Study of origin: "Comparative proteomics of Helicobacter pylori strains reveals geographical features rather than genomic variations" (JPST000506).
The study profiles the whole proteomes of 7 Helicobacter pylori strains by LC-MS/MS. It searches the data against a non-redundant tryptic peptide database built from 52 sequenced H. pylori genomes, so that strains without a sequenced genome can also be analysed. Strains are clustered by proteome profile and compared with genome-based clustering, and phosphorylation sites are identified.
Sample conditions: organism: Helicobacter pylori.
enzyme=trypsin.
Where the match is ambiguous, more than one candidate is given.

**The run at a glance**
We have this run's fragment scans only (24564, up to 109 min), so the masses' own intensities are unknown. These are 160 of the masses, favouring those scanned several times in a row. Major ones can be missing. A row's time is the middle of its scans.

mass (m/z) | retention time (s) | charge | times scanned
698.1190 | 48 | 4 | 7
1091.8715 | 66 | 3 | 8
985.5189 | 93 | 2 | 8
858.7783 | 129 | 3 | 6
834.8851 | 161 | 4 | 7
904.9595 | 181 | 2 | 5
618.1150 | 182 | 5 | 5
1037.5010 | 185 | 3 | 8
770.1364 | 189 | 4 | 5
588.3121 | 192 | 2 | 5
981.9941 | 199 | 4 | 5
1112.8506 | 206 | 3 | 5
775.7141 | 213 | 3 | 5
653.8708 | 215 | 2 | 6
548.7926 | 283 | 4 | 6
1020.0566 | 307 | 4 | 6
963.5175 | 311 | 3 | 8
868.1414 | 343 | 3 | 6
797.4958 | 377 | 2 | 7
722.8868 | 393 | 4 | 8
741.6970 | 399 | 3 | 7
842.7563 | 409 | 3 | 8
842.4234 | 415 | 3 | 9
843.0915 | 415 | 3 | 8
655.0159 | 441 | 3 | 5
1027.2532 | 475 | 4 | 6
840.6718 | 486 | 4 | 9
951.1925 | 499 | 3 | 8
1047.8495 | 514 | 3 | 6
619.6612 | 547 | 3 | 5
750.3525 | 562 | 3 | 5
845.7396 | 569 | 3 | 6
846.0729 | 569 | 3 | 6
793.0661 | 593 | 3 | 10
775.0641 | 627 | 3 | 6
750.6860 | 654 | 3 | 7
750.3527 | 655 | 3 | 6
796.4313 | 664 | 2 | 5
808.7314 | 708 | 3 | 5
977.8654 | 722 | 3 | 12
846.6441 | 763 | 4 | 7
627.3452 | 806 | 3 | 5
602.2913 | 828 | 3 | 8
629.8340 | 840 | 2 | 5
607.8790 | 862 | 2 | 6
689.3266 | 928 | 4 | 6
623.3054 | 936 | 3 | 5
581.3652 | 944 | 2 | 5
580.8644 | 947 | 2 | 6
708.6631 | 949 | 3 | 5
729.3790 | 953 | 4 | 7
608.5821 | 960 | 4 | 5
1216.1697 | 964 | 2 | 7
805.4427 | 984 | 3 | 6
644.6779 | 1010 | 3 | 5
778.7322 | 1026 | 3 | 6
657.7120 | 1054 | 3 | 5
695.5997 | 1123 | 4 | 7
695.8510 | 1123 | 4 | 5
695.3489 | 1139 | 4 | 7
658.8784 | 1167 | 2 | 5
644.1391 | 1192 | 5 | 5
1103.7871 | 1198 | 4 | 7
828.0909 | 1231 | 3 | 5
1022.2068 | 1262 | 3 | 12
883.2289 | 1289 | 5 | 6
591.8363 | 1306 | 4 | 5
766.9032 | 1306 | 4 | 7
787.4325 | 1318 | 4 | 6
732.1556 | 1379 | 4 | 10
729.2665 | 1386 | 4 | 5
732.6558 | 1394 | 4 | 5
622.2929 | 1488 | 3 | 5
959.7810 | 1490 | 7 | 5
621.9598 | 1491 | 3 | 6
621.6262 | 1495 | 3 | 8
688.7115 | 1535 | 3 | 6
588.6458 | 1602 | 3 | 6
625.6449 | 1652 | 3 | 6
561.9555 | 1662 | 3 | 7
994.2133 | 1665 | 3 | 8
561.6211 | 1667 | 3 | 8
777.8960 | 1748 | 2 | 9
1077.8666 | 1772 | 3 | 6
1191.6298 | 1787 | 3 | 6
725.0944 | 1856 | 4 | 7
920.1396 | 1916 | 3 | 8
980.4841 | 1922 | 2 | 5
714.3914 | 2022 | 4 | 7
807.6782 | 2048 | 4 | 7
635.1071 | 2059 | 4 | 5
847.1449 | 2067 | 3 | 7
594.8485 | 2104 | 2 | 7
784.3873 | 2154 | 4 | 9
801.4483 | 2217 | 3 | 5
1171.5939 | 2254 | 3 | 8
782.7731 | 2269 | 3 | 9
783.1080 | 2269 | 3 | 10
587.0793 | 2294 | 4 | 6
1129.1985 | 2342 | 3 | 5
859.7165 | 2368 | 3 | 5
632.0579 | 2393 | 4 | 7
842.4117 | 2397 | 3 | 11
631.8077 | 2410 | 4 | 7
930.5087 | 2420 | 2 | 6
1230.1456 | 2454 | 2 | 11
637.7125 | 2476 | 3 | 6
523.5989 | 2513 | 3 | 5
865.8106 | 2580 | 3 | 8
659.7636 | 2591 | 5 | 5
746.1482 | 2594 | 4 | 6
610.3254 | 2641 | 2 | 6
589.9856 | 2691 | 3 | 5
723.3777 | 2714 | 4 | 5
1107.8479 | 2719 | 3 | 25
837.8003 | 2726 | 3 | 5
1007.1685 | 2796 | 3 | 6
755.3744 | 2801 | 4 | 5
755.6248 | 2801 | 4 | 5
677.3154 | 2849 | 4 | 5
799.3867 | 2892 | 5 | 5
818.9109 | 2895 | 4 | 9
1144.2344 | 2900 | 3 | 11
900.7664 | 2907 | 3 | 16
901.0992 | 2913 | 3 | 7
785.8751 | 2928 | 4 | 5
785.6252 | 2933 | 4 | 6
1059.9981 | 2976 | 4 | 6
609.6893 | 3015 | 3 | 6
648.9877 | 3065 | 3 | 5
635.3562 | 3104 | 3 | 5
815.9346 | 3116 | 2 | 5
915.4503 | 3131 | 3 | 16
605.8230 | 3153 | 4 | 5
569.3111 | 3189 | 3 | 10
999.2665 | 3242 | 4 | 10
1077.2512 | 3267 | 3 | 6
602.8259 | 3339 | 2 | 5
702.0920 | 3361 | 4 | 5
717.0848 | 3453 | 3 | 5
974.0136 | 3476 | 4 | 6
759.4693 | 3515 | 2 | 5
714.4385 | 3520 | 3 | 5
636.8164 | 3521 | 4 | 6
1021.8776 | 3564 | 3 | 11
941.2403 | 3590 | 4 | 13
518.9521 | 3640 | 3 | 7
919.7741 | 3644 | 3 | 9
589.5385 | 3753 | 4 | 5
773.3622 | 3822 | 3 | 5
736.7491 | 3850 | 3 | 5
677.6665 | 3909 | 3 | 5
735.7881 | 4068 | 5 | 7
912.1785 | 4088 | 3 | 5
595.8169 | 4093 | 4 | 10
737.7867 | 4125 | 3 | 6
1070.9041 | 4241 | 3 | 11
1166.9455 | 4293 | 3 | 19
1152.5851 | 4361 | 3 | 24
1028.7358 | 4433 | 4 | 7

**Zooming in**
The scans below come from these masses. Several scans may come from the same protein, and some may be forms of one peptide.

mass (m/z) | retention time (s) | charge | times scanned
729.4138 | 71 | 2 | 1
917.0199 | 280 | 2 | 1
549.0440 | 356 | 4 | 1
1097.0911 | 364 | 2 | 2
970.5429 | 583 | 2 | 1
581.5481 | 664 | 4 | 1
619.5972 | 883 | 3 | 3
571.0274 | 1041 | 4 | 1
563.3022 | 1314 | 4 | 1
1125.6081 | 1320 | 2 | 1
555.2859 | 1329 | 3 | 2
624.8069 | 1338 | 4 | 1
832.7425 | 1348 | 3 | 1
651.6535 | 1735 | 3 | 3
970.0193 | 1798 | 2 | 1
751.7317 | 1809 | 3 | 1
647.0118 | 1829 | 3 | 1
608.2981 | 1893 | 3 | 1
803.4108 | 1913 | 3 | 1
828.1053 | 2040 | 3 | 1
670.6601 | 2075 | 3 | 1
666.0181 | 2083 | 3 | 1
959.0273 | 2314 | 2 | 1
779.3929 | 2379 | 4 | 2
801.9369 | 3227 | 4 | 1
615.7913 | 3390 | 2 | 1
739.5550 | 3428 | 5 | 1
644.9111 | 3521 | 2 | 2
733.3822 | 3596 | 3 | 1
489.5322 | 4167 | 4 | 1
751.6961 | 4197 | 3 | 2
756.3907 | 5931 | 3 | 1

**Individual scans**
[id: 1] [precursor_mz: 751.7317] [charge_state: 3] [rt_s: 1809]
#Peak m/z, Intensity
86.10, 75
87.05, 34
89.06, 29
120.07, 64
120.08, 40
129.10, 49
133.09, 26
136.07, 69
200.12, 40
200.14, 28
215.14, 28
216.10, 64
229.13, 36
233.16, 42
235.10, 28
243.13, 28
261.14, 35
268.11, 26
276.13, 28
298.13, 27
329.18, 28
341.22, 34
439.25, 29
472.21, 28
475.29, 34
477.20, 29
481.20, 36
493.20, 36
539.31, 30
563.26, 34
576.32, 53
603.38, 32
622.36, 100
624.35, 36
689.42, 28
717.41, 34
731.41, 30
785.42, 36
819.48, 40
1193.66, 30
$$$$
Rank 1: unidentified

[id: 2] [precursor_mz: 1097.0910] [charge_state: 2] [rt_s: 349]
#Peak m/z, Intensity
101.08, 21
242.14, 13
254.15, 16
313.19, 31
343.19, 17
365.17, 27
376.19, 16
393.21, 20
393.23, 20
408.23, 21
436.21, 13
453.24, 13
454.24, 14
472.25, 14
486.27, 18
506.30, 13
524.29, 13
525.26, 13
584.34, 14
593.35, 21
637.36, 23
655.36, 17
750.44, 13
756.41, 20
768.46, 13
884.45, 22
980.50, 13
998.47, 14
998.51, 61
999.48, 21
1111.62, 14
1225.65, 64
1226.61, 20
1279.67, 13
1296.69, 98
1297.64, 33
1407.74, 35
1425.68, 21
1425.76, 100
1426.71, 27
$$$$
Rank 1: AIQLGTAIEANINQYSIFAR
Probability correct: 0.50
Other candidates: AIQLGTAIEANINQYSLFAR (0.50)
I/L variants: identical fragment masses.
Source protein: Aspartyl/glutamyl-tRNA(Asn/Gln) amidotransferase subunit B (gatB, O25372)
Annotation, assuming the first: y3 at 393.23; y4 at 506.30; y5 at 593.35; y6 at 756.41; y7 at 884.45; y8 at 998.51; y10 at 1225.65; y11 at 1296.69; y12 at 1425.68; b3 at 313.19; b6 at 584.34; b7 at 655.36; b8 at 768.46; y3-17 at 376.19; y8-18 at 980.50; y11-17 at 1279.67; y12-18 at 1407.74; b7-18 at 637.36; b8-18 at 750.44

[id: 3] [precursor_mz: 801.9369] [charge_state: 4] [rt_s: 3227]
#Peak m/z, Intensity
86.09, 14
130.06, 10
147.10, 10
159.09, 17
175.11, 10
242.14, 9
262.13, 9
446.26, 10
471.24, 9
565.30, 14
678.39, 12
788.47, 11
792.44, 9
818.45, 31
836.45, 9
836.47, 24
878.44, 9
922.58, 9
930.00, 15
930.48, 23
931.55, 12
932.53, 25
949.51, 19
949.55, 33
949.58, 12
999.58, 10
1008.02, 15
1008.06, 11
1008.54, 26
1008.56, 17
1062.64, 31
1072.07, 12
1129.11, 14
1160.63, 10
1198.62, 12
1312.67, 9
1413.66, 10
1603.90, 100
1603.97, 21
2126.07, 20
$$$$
Rank 1: LGSGLHLGTLLQGVFVRPNEWLNEQWIK
Probability correct: 0.60
Other candidates: -
Source protein: M23 family metallopeptidase (HG562_02210, A0AAE7P6E0), if the peptide is right
Annotation: y14^2+ at 930.00; y16^2+ at 1008.02; y17^2+ at 1072.07; b7 at 678.39; b9 at 836.45; b10 at 949.55; b11 at 1062.64; y17-17 at 2126.07; b9-18 at 818.45; b10-18 at 931.55; b21-18^2+ at 1129.11

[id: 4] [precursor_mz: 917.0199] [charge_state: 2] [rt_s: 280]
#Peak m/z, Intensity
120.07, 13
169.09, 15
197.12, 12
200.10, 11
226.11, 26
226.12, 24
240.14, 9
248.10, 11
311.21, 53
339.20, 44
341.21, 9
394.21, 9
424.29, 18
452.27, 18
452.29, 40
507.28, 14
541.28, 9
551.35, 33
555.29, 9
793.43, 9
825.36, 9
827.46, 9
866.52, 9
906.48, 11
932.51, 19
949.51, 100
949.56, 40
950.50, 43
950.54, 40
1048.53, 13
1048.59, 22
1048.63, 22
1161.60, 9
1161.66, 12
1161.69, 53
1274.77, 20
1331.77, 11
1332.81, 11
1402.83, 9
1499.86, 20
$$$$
Rank 1: KDQERLLSLALNAHPK
Probability correct: 0.50
Other candidates: -
Source protein: Dihydroorotase (pyrC, A0A1A9HBX7), if the peptide is right
Annotation: y4 at 452.27; y9 at 950.54; y12 at 1332.81; b2-18 at 226.12

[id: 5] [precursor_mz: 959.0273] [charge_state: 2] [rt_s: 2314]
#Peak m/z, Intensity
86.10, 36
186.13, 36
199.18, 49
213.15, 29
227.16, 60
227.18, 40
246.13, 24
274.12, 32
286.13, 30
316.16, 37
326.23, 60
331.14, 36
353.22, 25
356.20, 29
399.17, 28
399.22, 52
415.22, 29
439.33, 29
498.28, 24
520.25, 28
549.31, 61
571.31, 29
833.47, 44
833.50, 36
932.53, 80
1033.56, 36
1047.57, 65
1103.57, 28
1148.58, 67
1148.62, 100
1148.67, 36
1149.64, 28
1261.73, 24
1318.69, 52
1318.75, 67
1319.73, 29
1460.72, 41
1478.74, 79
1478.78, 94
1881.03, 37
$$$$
Rank 1: LLVLC[Carbamidomethyl]GITDVGNIGGIFR
Probability correct: 0.90
Other candidates: -
Source protein: 23S rRNA (Guanosine(2251)-2'-O)-methyltransferase RlmB (rlmB, A0AAE7P4K0)
Annotation: y5 at 549.31; y8 at 833.47; y9 at 932.53; y10 at 1047.57; y11 at 1148.62; y13 at 1318.69; y14 at 1478.74; b2 at 227.18; b4 at 439.33; y14-18 at 1460.72; internal TDV at 316.16; imm(L/I) at 86.10

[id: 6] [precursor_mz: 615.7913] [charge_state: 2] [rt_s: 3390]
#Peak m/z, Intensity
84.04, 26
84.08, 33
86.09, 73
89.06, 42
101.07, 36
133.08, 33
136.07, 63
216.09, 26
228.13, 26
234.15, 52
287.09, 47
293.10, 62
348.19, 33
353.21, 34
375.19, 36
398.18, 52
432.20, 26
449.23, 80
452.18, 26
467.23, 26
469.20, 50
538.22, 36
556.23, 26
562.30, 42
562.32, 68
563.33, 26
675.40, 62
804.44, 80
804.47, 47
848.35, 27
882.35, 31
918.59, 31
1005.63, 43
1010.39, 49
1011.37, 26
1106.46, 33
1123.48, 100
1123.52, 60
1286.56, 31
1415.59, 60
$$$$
Rank 1: unidentified

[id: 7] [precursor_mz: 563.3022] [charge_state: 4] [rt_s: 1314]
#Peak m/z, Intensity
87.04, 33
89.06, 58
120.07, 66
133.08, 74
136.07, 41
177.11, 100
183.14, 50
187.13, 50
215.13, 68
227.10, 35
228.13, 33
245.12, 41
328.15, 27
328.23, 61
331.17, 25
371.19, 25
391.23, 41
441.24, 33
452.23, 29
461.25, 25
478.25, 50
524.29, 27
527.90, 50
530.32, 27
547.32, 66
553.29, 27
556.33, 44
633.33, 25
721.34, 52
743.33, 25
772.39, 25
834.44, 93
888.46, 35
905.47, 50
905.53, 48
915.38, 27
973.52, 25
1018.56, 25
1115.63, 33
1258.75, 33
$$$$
Rank 1: TLIVFPETAYPIALENSPFK
Probability correct: 0.90
Other candidates: -
Source protein: Apolipoprotein N-acyltransferase (HG562_00840, A0AAE7P6R7)
Annotation: y3 at 391.23; y6 at 721.34; y7 at 834.44; y8 at 905.47; y9 at 1018.56; y10 at 1115.63; b3 at 328.23; y8-17 at 888.46

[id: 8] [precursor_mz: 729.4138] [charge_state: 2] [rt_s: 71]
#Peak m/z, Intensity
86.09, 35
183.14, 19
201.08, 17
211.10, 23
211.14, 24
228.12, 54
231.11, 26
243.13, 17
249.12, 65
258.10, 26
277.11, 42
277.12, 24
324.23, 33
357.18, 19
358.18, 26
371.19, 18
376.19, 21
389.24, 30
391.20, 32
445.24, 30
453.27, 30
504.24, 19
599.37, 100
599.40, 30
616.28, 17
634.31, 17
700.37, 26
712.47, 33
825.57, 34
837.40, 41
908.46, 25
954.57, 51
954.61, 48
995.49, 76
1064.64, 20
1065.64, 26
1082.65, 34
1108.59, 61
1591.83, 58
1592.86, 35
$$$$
Rank 1: EFVQEILPLLEK
Probability correct: 0.50
Other candidates: EFVQEIIPLLEK (0.50)
I/L variants: identical fragment masses.
Source protein: Uroporphyrinogen-III synthase (BB468_04370, A0AB36S3R2)
Annotation, assuming the first: y3 at 389.24; y5 at 599.37; y6 at 712.47; y8 at 954.57; y9 at 1082.65; b2 at 277.12; b3 at 376.19; b4 at 504.24; y9-18 at 1064.64; y9-17 at 1065.64; b3-18 at 358.18; a2 at 249.12; internal ILP at 324.23; internal VQE at 357.18; internal QEI at 371.19; internal EILP at 453.27; imm(L/I) at 86.09

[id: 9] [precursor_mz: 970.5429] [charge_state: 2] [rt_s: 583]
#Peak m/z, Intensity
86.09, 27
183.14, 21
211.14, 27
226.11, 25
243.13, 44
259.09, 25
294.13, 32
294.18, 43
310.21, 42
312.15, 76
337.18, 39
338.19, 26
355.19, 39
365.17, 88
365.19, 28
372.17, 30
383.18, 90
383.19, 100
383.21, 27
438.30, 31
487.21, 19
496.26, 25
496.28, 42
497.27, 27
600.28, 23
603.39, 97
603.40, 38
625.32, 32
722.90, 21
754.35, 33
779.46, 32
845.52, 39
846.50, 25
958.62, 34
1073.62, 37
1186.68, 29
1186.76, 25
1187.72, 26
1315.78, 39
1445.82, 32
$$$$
Rank 1: [Gln->pyro-Glu]-QLSALEELDINKPLVFK
Probability correct: 0.99
Other candidates: -
Source protein: a variant or close relative of DNA polymerase III subunit alpha (dnaE, Q9ZJF9)
Annotation: y2 at 294.18; y5 at 603.39; y7 at 845.52; y8 at 958.62; y9 at 1073.62; y11 at 1315.78; y12^2+ at 722.90; y13^2+ at 779.46; b3 at 312.15; b4 at 383.19; b5 at 496.28; b6 at 625.32; b7 at 754.35; b4-18 at 365.19; internal LE at 243.13; internal PLV at 310.21

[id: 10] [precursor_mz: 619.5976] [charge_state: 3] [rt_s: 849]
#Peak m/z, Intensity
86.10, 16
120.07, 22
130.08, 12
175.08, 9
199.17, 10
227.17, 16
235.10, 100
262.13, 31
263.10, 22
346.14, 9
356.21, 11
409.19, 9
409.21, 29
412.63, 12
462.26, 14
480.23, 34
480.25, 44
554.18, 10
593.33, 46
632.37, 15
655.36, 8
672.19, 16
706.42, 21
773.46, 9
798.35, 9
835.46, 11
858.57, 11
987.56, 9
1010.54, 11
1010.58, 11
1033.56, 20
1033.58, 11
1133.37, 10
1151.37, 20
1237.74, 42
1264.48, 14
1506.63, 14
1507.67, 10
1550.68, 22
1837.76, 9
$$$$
Rank 1: none found

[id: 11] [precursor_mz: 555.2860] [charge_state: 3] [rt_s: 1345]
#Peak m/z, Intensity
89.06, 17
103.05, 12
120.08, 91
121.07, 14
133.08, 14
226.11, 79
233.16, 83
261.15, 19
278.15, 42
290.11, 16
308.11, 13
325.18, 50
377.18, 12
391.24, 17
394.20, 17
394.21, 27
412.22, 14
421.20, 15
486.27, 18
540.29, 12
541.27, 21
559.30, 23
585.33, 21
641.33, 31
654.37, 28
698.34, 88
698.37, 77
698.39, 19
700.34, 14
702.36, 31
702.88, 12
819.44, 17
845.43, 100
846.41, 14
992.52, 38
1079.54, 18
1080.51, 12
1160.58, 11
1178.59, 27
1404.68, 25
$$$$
Rank 1: FLPQVSFFGSYIMK
Probability correct: 0.50
Other candidates: FLPQVSFFGSYLMK (0.50)
I/L variants: identical fragment masses.
Source protein: Lipase (B0X69_02455, A0A4Y4X1Q0)
Annotation, assuming the first: y3 at 391.24; y5 at 641.33; y6 at 698.37; y7 at 845.43; y9 at 1079.54; y10 at 1178.59; y12^2+ at 702.36; b4 at 486.27; b5 at 585.33; b7 at 819.44; y10-18 at 1160.58; b6-18 at 654.37; internal PQVS at 412.22

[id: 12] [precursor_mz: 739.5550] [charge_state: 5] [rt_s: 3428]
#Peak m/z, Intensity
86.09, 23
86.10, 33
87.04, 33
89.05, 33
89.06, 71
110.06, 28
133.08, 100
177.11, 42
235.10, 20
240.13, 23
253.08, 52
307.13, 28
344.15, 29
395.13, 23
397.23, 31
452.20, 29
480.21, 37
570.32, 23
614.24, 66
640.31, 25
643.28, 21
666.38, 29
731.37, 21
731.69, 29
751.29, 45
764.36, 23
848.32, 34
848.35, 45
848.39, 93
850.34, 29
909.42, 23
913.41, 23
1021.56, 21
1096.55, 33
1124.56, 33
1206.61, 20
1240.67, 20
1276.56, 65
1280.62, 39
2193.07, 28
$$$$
Rank 1: HDNLYATLTLHHISMTLDDLLGGSLNPHC[Carbamidomethyl]FC[Carbamidomethyl]K
Probability correct: 0.60
Other candidates: -
Source protein: Dihydroorotase (pyrC, A0A1A9HBX7), if the peptide is right
Annotation: y4 at 614.24; y5 at 751.29; y6 at 848.35; y11 at 1276.56; b4 at 480.21; b5 at 643.28; b11^2+ at 640.31; b10-18 at 1124.56

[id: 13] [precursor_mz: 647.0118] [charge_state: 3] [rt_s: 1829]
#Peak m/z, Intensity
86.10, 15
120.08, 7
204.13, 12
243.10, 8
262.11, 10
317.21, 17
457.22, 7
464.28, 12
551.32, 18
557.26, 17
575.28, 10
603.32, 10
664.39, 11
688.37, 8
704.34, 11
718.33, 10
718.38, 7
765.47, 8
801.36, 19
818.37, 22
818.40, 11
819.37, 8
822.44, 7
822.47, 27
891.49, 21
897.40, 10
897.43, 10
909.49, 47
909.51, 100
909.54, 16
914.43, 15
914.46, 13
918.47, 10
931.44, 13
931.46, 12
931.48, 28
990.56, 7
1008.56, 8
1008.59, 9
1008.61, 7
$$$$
Rank 1: VNNQTFNLVSGTLSFLGK
Probability correct: 0.99
Other candidates: -
Source protein: Uncharacterized protein (B0X64_08865, A0A0L0Q0X5)
Annotation: y3 at 317.21; y4 at 464.28; y5 at 551.32; y8 at 822.47; y9 at 909.51; y10 at 1008.56; b5 at 557.26; b6 at 704.34; b7 at 818.37; b8 at 931.46; y9-18 at 891.49; y10-18 at 990.56; b7-17 at 801.36; b8-17 at 914.43; imm(L/I) at 86.10

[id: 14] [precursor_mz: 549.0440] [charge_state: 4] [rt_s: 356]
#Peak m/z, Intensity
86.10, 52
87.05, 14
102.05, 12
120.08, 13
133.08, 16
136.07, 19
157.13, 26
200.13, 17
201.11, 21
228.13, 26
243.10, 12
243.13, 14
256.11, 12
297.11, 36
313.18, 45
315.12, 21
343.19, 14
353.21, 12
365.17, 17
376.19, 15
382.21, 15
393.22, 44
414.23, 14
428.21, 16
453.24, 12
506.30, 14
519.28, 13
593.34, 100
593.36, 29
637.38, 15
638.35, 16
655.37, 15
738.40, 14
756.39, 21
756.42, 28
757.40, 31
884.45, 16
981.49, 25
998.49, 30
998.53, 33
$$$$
Rank 1: AIQLGTAIEANINQYSIFAR
Probability correct: 0.45
Other candidates: AIQLGTAIEANINQYSLFAR (0.45)
I/L variants: identical fragment masses.
Source protein: Aspartyl/glutamyl-tRNA(Asn/Gln) amidotransferase subunit B (gatB, O25372)
Annotation, assuming the first: y3 at 393.22; y4 at 506.30; y5 at 593.34; y6 at 756.39; y7 at 884.45; y8 at 998.49; b3 at 313.18; b7 at 655.37; y3-17 at 376.19; b7-17 at 638.35; internal NI at 228.13; internal IE at 243.13; internal EAN at 315.12; internal LGTA at 343.19; imm(L/I) at 86.10; imm(Y) at 136.07

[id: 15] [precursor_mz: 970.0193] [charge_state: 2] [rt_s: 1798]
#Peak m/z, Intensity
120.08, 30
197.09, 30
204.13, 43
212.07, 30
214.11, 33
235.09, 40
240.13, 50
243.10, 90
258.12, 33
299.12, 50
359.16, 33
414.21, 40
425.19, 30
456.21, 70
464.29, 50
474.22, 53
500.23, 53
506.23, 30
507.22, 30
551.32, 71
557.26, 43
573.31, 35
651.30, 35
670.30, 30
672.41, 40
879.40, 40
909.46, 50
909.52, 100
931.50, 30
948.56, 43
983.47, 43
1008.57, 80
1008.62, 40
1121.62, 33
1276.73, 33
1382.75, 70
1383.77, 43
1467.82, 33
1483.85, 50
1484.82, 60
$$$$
Same neutral mass as scan 13, at another charge. The peaks in common include that scan's b5, y4, y5, y9 and y10.
Rank 1: VNNQTFNLVSGTLSFLGK
Probability correct: 0.90
Other candidates: -
Source protein: Uncharacterized protein (B0X64_08865, A0A0L0Q0X5)
Annotation: y4 at 464.29; y5 at 551.32; y9 at 909.52; y10 at 1008.57; y13 at 1382.75; b4 at 456.21; b5 at 557.26; b2-17 at 197.09; imm(F) at 120.08

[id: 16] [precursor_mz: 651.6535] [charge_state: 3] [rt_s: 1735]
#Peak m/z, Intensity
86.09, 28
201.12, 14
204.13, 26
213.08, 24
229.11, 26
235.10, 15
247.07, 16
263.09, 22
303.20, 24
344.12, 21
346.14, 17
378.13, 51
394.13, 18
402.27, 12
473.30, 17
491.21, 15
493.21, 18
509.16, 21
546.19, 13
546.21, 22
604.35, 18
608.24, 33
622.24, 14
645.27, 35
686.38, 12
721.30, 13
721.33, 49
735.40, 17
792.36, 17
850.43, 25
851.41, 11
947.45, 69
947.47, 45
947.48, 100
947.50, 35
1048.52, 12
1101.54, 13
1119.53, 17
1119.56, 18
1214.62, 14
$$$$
Rank 1: IDFDMVIATPDMMAVVGK
Probability correct: 0.99
Other candidates: -
Source protein: Large ribosomal subunit protein uL1 (rplA, P56029)
Annotation: y4 at 402.27; y5 at 473.30; y6 at 604.35; y7 at 735.40; y8 at 850.43; y9 at 947.47; y10 at 1048.52; y11 at 1119.56; b4 at 491.21; b5 at 622.24; b6 at 721.33; y11-18 at 1101.54; y12-18 at 1214.62; internal FDMV at 493.21; internal PDMMAV at 645.27

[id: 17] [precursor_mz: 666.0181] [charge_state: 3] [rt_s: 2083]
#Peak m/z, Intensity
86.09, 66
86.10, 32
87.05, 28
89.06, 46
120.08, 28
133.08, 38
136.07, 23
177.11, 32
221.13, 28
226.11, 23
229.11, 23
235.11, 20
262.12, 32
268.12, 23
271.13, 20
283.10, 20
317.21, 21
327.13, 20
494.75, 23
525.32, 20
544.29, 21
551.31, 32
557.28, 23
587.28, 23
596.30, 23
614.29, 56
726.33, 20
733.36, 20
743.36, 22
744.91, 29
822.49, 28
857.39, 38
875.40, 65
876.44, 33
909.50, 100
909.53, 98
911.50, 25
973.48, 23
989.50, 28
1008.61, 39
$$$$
Rank 1: [Carbamidomethyl]-VNNQTFNLVSGTLSFLGK
Probability correct: 0.40
Other candidates: -
Source protein: Uncharacterized protein (B0X64_08865, A0A0L0Q0X5), if the peptide is right
Annotation: y5 at 551.31; y9 at 909.50; b5 at 614.29; b7 at 875.40; b6-18 at 743.36; b7-18 at 857.39

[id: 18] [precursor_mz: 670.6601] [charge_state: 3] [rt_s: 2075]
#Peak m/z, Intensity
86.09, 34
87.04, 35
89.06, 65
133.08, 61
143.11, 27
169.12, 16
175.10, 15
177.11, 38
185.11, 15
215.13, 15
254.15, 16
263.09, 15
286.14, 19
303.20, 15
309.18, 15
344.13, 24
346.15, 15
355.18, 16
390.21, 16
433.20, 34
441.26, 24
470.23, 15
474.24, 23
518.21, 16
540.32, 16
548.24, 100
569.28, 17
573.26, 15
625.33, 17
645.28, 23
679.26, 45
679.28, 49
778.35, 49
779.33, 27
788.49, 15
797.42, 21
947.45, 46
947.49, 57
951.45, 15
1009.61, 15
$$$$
Rank 1: [Carbamidomethyl]-IDFDMVIATPDMMAVVGK
Probability correct: 0.40
Other candidates: -
Source protein: Large ribosomal subunit protein uL1 (rplA, P56029), if the peptide is right
Annotation: y3 at 303.20; y9^2+ at 474.24; b2 at 286.14; b3 at 433.20; b4 at 548.24; b5 at 679.28; b6 at 778.35; internal DMV at 346.15; internal PDMMAV at 645.28; imm(L/I) at 86.09

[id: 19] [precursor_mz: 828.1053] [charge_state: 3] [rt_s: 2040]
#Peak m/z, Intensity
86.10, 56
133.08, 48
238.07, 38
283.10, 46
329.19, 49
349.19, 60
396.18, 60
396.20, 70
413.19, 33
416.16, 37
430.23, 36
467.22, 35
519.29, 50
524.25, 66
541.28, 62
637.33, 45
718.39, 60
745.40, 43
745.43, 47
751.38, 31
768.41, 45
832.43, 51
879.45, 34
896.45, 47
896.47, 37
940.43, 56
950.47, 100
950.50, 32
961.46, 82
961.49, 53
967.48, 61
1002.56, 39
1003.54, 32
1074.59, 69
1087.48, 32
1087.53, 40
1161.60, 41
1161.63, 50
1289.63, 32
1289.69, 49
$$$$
Rank 1: [Carbamidomethyl]-QNIQLNQALIQSLENAQGLMAK
Probability correct: 0.55
Other candidates: -
Source protein: Chaperone protein ClpB (clpB, P71404), if the peptide is right
Annotation: y3 at 349.19; y5 at 519.29; y7 at 718.39; y8 at 832.43; y9 at 961.49; y11 at 1161.60; y12 at 1289.63; b4 at 541.28; b6 at 768.41; b7 at 896.45; b8 at 967.48; b2-17 at 283.10; b3-17 at 396.18; b4-17 at 524.25; b5-17 at 637.33; b6-17 at 751.38; b8-17 at 950.47; imm(L/I) at 86.10

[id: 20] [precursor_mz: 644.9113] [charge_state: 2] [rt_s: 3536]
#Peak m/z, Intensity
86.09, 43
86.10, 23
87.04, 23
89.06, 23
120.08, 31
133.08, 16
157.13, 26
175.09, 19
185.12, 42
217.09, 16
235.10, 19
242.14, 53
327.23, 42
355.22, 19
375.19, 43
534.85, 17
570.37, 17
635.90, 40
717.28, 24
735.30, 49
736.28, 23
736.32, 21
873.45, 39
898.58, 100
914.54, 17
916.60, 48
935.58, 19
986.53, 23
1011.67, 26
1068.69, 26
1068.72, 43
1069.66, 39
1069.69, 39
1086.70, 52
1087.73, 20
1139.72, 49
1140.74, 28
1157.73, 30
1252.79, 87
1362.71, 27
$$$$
Rank 1: no confident match

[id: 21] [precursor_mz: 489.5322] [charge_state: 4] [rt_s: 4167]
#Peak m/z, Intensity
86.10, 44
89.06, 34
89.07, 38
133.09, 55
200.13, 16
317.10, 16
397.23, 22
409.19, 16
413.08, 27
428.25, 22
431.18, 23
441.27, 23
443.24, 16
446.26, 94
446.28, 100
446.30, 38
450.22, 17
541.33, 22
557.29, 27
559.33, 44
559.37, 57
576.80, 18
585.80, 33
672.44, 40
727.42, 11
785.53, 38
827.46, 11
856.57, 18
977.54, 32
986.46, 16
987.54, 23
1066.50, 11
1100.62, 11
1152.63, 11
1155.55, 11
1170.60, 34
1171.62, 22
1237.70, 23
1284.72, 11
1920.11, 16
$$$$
Rank 1: AKLEDLSDNIAILIGTLR
Probability correct: 0.90
Other candidates: -
Source protein: a variant or close relative of Apolipoprotein N-acyltransferase (HG562_00840, A0AAE7P6R7)
Annotation: y4 at 446.28; y5 at 559.37; y6 at 672.44; y7 at 785.53; y8 at 856.57; b5 at 557.29; b11 at 1170.60; b11^2+ at 585.80; y4-18 at 428.25; b11-18^2+ at 576.80; internal DLSD at 431.18; imm(L/I) at 86.10

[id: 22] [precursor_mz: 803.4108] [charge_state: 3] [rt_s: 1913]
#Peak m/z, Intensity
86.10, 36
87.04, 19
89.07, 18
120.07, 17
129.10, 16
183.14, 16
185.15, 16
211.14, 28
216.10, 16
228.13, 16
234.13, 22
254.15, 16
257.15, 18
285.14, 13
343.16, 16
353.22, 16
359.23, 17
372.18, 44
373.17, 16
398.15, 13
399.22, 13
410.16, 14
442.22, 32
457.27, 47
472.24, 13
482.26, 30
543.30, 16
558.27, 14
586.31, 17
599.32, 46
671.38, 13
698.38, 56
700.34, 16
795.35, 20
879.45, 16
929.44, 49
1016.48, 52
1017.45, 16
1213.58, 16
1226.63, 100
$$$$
Rank 1: [Gln->pyro-Glu]-QIFIGGVAIGGDAPISTQSMTFSK
Probability correct: 0.90
Other candidates: -
Source protein: 4-hydroxy-3-methylbut-2-en-1-yl diphosphate synthase (flavodoxin) (ispG, Q9ZLL0)
Annotation: y4 at 482.26; y6 at 700.34; y8 at 929.44; y9 at 1016.48; y11 at 1226.63; b6 at 599.32; b7 at 698.38; internal IGGD at 343.16; imm(L/I) at 86.10

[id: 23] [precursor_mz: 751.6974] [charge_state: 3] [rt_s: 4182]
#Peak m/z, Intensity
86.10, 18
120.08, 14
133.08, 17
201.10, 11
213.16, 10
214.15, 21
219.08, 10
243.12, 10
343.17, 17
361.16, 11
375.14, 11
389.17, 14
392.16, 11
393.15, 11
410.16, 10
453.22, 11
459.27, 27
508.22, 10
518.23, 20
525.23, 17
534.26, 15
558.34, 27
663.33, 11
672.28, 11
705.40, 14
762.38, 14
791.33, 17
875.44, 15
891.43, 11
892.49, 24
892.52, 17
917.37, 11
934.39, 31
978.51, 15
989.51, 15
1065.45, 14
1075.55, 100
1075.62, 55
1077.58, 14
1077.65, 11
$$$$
Rank 1: QNNSVFEDMIPSWFVGVAGR
Probability correct: 0.90
Other candidates: -
Source protein: Lipase (B0X69_02455, A0A4Y4X1Q0)
Annotation: y5 at 459.27; y6 at 558.34; y7 at 705.40; y9 at 978.51; y10 at 1075.55; b8 at 934.39; b9 at 1065.45; b5-18 at 525.23; b8-17 at 917.37; imm(L/I) at 86.10

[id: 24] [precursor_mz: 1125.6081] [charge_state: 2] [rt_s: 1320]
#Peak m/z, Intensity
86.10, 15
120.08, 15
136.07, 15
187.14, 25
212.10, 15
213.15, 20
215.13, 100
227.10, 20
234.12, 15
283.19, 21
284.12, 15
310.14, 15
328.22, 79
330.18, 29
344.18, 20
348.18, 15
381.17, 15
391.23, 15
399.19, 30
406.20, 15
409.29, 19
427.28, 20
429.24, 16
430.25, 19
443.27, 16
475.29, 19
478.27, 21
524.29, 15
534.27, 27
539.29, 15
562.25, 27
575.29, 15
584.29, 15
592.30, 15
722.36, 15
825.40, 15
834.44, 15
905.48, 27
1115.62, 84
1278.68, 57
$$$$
Same neutral mass as scan 7, in a different charge state and at about the same time. Shared peaks include scan 7's y3, y7, y8 and y10.
Rank 1: TLIVFPETAYPIALENSPFK
Probability correct: 0.90
Other candidates: -
Source protein: Apolipoprotein N-acyltransferase (HG562_00840, A0AAE7P6R7)
Annotation: y3 at 391.23; y4 at 478.27; y5 at 592.30; y7 at 834.44; y8 at 905.48; y10 at 1115.62; y11 at 1278.68; y5-17 at 575.29; b4-18 at 409.29; internal PETA at 399.19; imm(F) at 120.08

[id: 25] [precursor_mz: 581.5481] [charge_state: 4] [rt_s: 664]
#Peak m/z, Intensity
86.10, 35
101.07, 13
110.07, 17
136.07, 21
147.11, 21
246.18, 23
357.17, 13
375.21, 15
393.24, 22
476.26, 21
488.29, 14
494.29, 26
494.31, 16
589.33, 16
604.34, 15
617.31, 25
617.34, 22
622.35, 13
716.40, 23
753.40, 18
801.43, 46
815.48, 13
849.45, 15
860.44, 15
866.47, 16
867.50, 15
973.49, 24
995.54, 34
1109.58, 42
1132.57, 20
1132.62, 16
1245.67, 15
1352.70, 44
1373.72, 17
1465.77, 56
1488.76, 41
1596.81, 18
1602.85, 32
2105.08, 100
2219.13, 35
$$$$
Rank 1: [Carbamidomethyl]-LYGMVTLDQIHEIMQTFVK
Probability correct: 0.65
Other candidates: LYGM[Carbamidomethyl]VTLDQIHEIMQTFVK (0.05)
The fragments leave the site open.
Source protein: 3-dehydroquinate dehydratase (aroQ, A0A1A9H9H9), if the peptide is right
Annotation, assuming the first: y4 at 494.29; y5 at 622.35; y6 at 753.40; y7 at 866.47; y8 at 995.54; y9 at 1132.57; y10 at 1245.67; y11 at 1373.72; y12 at 1488.76; y13^2+ at 801.43; y5-18 at 604.34; y7-17 at 849.45; imm(L/I) at 86.10; imm(H) at 110.07

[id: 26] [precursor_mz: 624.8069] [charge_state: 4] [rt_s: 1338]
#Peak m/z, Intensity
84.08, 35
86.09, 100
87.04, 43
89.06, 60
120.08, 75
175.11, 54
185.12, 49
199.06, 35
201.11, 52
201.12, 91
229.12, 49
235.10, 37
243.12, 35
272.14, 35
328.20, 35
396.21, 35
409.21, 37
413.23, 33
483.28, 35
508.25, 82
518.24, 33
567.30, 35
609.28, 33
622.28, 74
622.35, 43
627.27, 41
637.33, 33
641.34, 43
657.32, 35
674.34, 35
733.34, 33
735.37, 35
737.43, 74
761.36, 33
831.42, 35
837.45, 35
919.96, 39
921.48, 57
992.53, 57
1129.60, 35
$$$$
Rank 1: DLITQSSEFQAFHASVLNAFDR
Probability correct: 0.90
Other candidates: -
Source protein: site-specific DNA-methyltransferase (adenine-specific) (RGC53_01595, A0AAW8XDU5)
Annotation: y4 at 508.25; y6 at 735.37; y8 at 921.48; y9 at 992.53; y12^2+ at 674.34; y16^2+ at 919.96; b2 at 229.12; y2-18 at 272.14; y7-17^2+ at 409.21; a2 at 201.12; imm(L/I) at 86.09

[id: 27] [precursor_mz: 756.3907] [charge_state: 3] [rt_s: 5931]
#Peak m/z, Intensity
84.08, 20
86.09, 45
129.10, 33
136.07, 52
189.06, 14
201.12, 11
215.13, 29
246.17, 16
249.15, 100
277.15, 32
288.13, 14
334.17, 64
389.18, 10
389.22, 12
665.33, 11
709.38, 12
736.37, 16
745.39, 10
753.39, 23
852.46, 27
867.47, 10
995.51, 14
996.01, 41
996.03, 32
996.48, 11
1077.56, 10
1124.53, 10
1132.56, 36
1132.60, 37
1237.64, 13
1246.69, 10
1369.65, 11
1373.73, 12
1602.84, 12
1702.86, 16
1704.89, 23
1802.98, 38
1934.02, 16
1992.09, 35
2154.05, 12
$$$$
Rank 1: LYGMVTLDQIHEIMQTFVK isolated at M+1
Probability correct: 0.55
Other candidates: LYGMVTLDQ[Deamidated]IHEIMQTFVK (0.05)
The extra dalton could be deamidation or an isotope peak.
Source protein: 3-dehydroquinate dehydratase (aroQ, A0A1A9H9H9), if the peptide is right
Annotation, assuming the first: y6 at 753.39; y8 at 995.51; y9 at 1132.60; y11 at 1373.73; y14 at 1702.86; b3 at 334.17; b6 at 665.33; y6-17 at 736.37; imm(K-17) at 84.08; imm(L/I) at 86.09

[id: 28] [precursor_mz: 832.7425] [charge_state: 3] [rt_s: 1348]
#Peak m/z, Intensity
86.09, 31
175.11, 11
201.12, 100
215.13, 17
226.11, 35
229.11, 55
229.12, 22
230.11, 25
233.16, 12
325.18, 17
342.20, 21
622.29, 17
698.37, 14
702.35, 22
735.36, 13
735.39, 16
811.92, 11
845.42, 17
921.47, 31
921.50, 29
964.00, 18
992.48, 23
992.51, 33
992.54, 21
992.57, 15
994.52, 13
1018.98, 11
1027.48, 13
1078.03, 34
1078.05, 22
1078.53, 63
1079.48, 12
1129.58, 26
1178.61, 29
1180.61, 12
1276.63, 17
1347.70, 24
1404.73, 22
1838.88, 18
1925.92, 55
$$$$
Same neutral mass as scan 26, at another charge and at about the same time. The peaks in common include that scan's b2, y8 and y9.
Rank 1: DLITQSSEFQAFHASVLNAFDR
Probability correct: 0.99
Other candidates: -
Source protein: site-specific DNA-methyltransferase (adenine-specific) (RGC53_01595, A0AAW8XDU5)
Annotation: y5 at 622.29; y6 at 735.39; y8 at 921.47; y9 at 992.51; y10 at 1129.58; y11 at 1276.63; y12 at 1347.70; y14^2+ at 811.92; y16 at 1838.88; y17 at 1925.92; y18^2+ at 1027.48; y19^2+ at 1078.03; b2 at 229.12; b3 at 342.20; y18-17^2+ at 1018.98; imm(L/I) at 86.09; y19^2+ isotope at 1078.53

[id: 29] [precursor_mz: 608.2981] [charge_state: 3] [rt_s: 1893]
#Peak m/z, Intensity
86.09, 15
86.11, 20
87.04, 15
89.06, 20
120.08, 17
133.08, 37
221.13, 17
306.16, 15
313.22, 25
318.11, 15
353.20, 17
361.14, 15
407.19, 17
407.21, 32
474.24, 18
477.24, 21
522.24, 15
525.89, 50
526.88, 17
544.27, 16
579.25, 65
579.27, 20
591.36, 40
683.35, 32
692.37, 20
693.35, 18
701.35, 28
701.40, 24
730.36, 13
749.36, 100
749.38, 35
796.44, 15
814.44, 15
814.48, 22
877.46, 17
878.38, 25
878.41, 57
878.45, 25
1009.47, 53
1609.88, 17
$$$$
Rank 1: SAMALGGLLMEGIGDTMR
Probability correct: 0.99
Other candidates: -
Source protein: 4-hydroxy-3-methylbut-2-en-1-yl diphosphate synthase (flavodoxin) (ispG, Q9ZLL0)
Annotation: y2 at 306.16; y3 at 407.21; y4 at 522.24; y5 at 579.25; y7 at 749.36; y8 at 878.41; b5 at 474.24; b8 at 701.35; b9 at 814.44; b8-18 at 683.35; b9-18 at 796.44

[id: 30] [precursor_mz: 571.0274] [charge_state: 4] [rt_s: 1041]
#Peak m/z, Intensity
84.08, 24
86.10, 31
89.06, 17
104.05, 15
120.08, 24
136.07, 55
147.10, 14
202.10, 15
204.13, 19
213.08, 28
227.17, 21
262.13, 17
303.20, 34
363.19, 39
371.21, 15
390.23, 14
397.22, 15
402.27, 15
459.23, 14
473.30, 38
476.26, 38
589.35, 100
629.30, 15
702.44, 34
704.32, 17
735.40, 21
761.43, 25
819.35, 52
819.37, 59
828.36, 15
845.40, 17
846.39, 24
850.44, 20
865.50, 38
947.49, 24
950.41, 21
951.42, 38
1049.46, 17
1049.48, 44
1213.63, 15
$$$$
Relative to scan 16, this peptide measures about 328.14 Da heavier. The peaks in common include scan 16's y4, y5 and y7. Moved by the same mass: scan 16's b6 to 1049.46 (b9 here).
Rank 1: N[Deamidated]GRIDFDMVIATPDMMAVVGK
Probability correct: 0.85
Other candidates: -
Source protein: Large ribosomal subunit protein uL1 (rplA, P56029)
Annotation: y2 at 204.13; y4 at 402.27; y5 at 473.30; y7 at 735.40; b6 at 704.32; b7 at 819.37; b8 at 950.41; b9 at 1049.46; imm(K-17) at 84.08; imm(L/I) at 86.10; imm(M) at 104.05

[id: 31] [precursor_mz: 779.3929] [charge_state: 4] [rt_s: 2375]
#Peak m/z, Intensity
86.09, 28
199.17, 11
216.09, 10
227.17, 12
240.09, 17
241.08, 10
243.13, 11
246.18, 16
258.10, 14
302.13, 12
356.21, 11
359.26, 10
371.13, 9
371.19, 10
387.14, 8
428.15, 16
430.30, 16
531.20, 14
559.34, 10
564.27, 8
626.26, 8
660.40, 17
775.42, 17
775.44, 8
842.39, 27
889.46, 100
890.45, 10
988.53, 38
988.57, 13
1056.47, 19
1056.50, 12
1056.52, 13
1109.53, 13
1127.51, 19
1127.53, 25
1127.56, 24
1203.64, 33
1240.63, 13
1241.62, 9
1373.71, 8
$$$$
Rank 1: LLEEQGGDVDALIEQMGLSQVNDTEAIVK
Probability correct: 0.65
Other candidates: LLEEKGGDVDALIEQMGLSQVNDTEAIVK (0.25)
The fragments do not clearly separate these candidates.
Source protein: Aspartyl/glutamyl-tRNA(Asn/Gln) amidotransferase subunit B (gatB, O25372), if the peptide is right
Annotation, assuming the first: y4 at 430.30; y5 at 559.34; y6 at 660.40; y7 at 775.42; y8 at 889.46; y9 at 988.53; y11 at 1203.64; y13 at 1373.71; b3 at 356.21; b8 at 842.39; b10 at 1056.50; b11 at 1127.53; b11-18 at 1109.53; internal TEA at 302.13

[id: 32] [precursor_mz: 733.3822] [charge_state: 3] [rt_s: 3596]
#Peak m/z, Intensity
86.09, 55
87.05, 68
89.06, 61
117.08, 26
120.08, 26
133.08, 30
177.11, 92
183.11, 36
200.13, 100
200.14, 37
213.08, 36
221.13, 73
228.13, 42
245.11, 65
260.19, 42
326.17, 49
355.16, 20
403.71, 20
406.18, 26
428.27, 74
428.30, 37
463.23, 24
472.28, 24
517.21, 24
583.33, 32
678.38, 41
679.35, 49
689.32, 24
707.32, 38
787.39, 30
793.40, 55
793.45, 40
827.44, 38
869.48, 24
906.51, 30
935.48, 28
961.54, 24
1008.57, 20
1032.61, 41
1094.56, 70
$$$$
Rank 1: NLPDLSFFVASTLN[Deamidated]SYPALK
Probability correct: 0.90
Other candidates: -
Source protein: Lipase (B0X69_02455, A0A4Y4X1Q0)
Annotation: y2 at 260.19; y4 at 428.27; y6 at 678.38; y7 at 793.40; y8 at 906.51; y10 at 1094.56; b7 at 787.39; a2 at 200.14; imm(F) at 120.08

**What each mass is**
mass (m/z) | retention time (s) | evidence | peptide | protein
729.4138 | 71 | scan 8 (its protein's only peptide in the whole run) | EFVQEILPLLEK (I or L uncertain) | Uroporphyrinogen-III synthase (A0AB36S3R2) (rests on one peptide)
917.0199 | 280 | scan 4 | KDQERLLSLALNAHPK (uncertain) | pyrC, if the peptide is right
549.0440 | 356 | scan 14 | AIQLGTAIEANINQYSIFAR (I or L uncertain) | gatB
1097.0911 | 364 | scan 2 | AIQLGTAIEANINQYSIFAR (I or L uncertain) | gatB
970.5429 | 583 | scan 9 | [Gln->pyro-Glu]-QLSALEELDINKPLVFK | a variant or close relative of dnaE
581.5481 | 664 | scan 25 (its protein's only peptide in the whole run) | [Carbamidomethyl]-LYGMVTLDQIHEIMQTFVK (uncertain) | aroQ, if the peptide is right (rests on one peptide)
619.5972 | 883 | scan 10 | no label | -
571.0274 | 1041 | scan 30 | N[Deamidated]GRIDFDMVIATPDMMAVVGK | rplA
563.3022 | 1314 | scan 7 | TLIVFPETAYPIALENSPFK | Apolipoprotein N-acyltransferase (A0AAE7P6R7)
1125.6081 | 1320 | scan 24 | TLIVFPETAYPIALENSPFK | Apolipoprotein N-acyltransferase (A0AAE7P6R7)
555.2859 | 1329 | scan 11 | FLPQVSFFGSYIMK (I or L uncertain) | Lipase (A0A4Y4X1Q0)
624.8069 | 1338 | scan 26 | DLITQSSEFQAFHASVLNAFDR | site-specific DNA-methyltransferase (adenine-specific) (A0AAW8XDU5)
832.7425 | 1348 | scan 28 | DLITQSSEFQAFHASVLNAFDR | site-specific DNA-methyltransferase (adenine-specific) (A0AAW8XDU5)
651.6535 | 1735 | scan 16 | IDFDMVIATPDMMAVVGK | rplA
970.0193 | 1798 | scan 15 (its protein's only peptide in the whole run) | VNNQTFNLVSGTLSFLGK | Uncharacterized protein (A0A0L0Q0X5) (rests on one peptide)
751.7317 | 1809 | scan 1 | no label | -
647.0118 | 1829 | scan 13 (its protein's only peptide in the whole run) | VNNQTFNLVSGTLSFLGK | Uncharacterized protein (A0A0L0Q0X5) (rests on one peptide)
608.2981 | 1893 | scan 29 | SAMALGGLLMEGIGDTMR | ispG
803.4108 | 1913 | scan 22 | [Gln->pyro-Glu]-QIFIGGVAIGGDAPISTQSMTFSK | ispG
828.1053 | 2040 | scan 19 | [Carbamidomethyl]-QNIQLNQALIQSLENAQGLMAK (uncertain) | clpB, if the peptide is right
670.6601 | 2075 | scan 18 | [Carbamidomethyl]-IDFDMVIATPDMMAVVGK (only a guess) | rplA, if the peptide is right
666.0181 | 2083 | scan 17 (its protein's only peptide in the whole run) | [Carbamidomethyl]-VNNQTFNLVSGTLSFLGK (only a guess) | Uncharacterized protein (A0A0L0Q0X5), if the peptide is right (rests on one peptide)
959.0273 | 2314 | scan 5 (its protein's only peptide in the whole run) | LLVLC[Carbamidomethyl]GITDVGNIGGIFR | rlmB (rests on one peptide)
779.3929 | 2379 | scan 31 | LLEEQGGDVDALIEQMGLSQVNDTEAIVK (uncertain) | gatB, if the peptide is right
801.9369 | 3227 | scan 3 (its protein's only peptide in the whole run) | LGSGLHLGTLLQGVFVRPNEWLNEQWIK (uncertain) | M23 family metallopeptidase (A0AAE7P6E0), if the peptide is right (rests on one peptide)
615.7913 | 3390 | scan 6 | no label | -
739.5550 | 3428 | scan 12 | HDNLYATLTLHHISMTLDDLLGGSLNPHC[Carbamidomethyl]FC[Carbamidomethyl]K (uncertain) | pyrC, if the peptide is right
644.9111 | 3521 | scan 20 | no label | -
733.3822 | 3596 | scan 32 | NLPDLSFFVASTLN[Deamidated]SYPALK | Lipase (A0A4Y4X1Q0)
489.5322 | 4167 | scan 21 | AKLEDLSDNIAILIGTLR | a variant or close relative of Apolipoprotein N-acyltransferase (A0AAE7P6R7)
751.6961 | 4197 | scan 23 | QNNSVFEDMIPSWFVGVAGR | Lipase (A0A4Y4X1Q0)
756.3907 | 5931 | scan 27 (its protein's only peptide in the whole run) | LYGMVTLDQIHEIMQTFVK isolated at M+1 (uncertain) | aroQ, if the peptide is right (rests on one peptide)

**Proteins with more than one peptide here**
- Scans 7, 21 and 24: 2 peptides of Apolipoprotein N-acyltransferase (HG562_00840, A0AAE7P6R7) or of its close relatives.
- Scans 11, 23 and 32: 3 peptides of Lipase (B0X69_02455, A0A4Y4X1Q0). These scans cover residues 312-331 and 351-384 of its 510 residues.
- Scans 16 and 30: 2 peptides of Large ribosomal subunit protein uL1 (rplA, P56029). These scans cover residues 107-127 of its 234 residues. Scan 18 may belong here too.
- Scans 22 and 29: 2 peptides of 4-hydroxy-3-methylbut-2-en-1-yl diphosphate synthase (flavodoxin) (ispG, Q9ZLL0). These scans cover residues 10-33 and 214-231 of its 359 residues.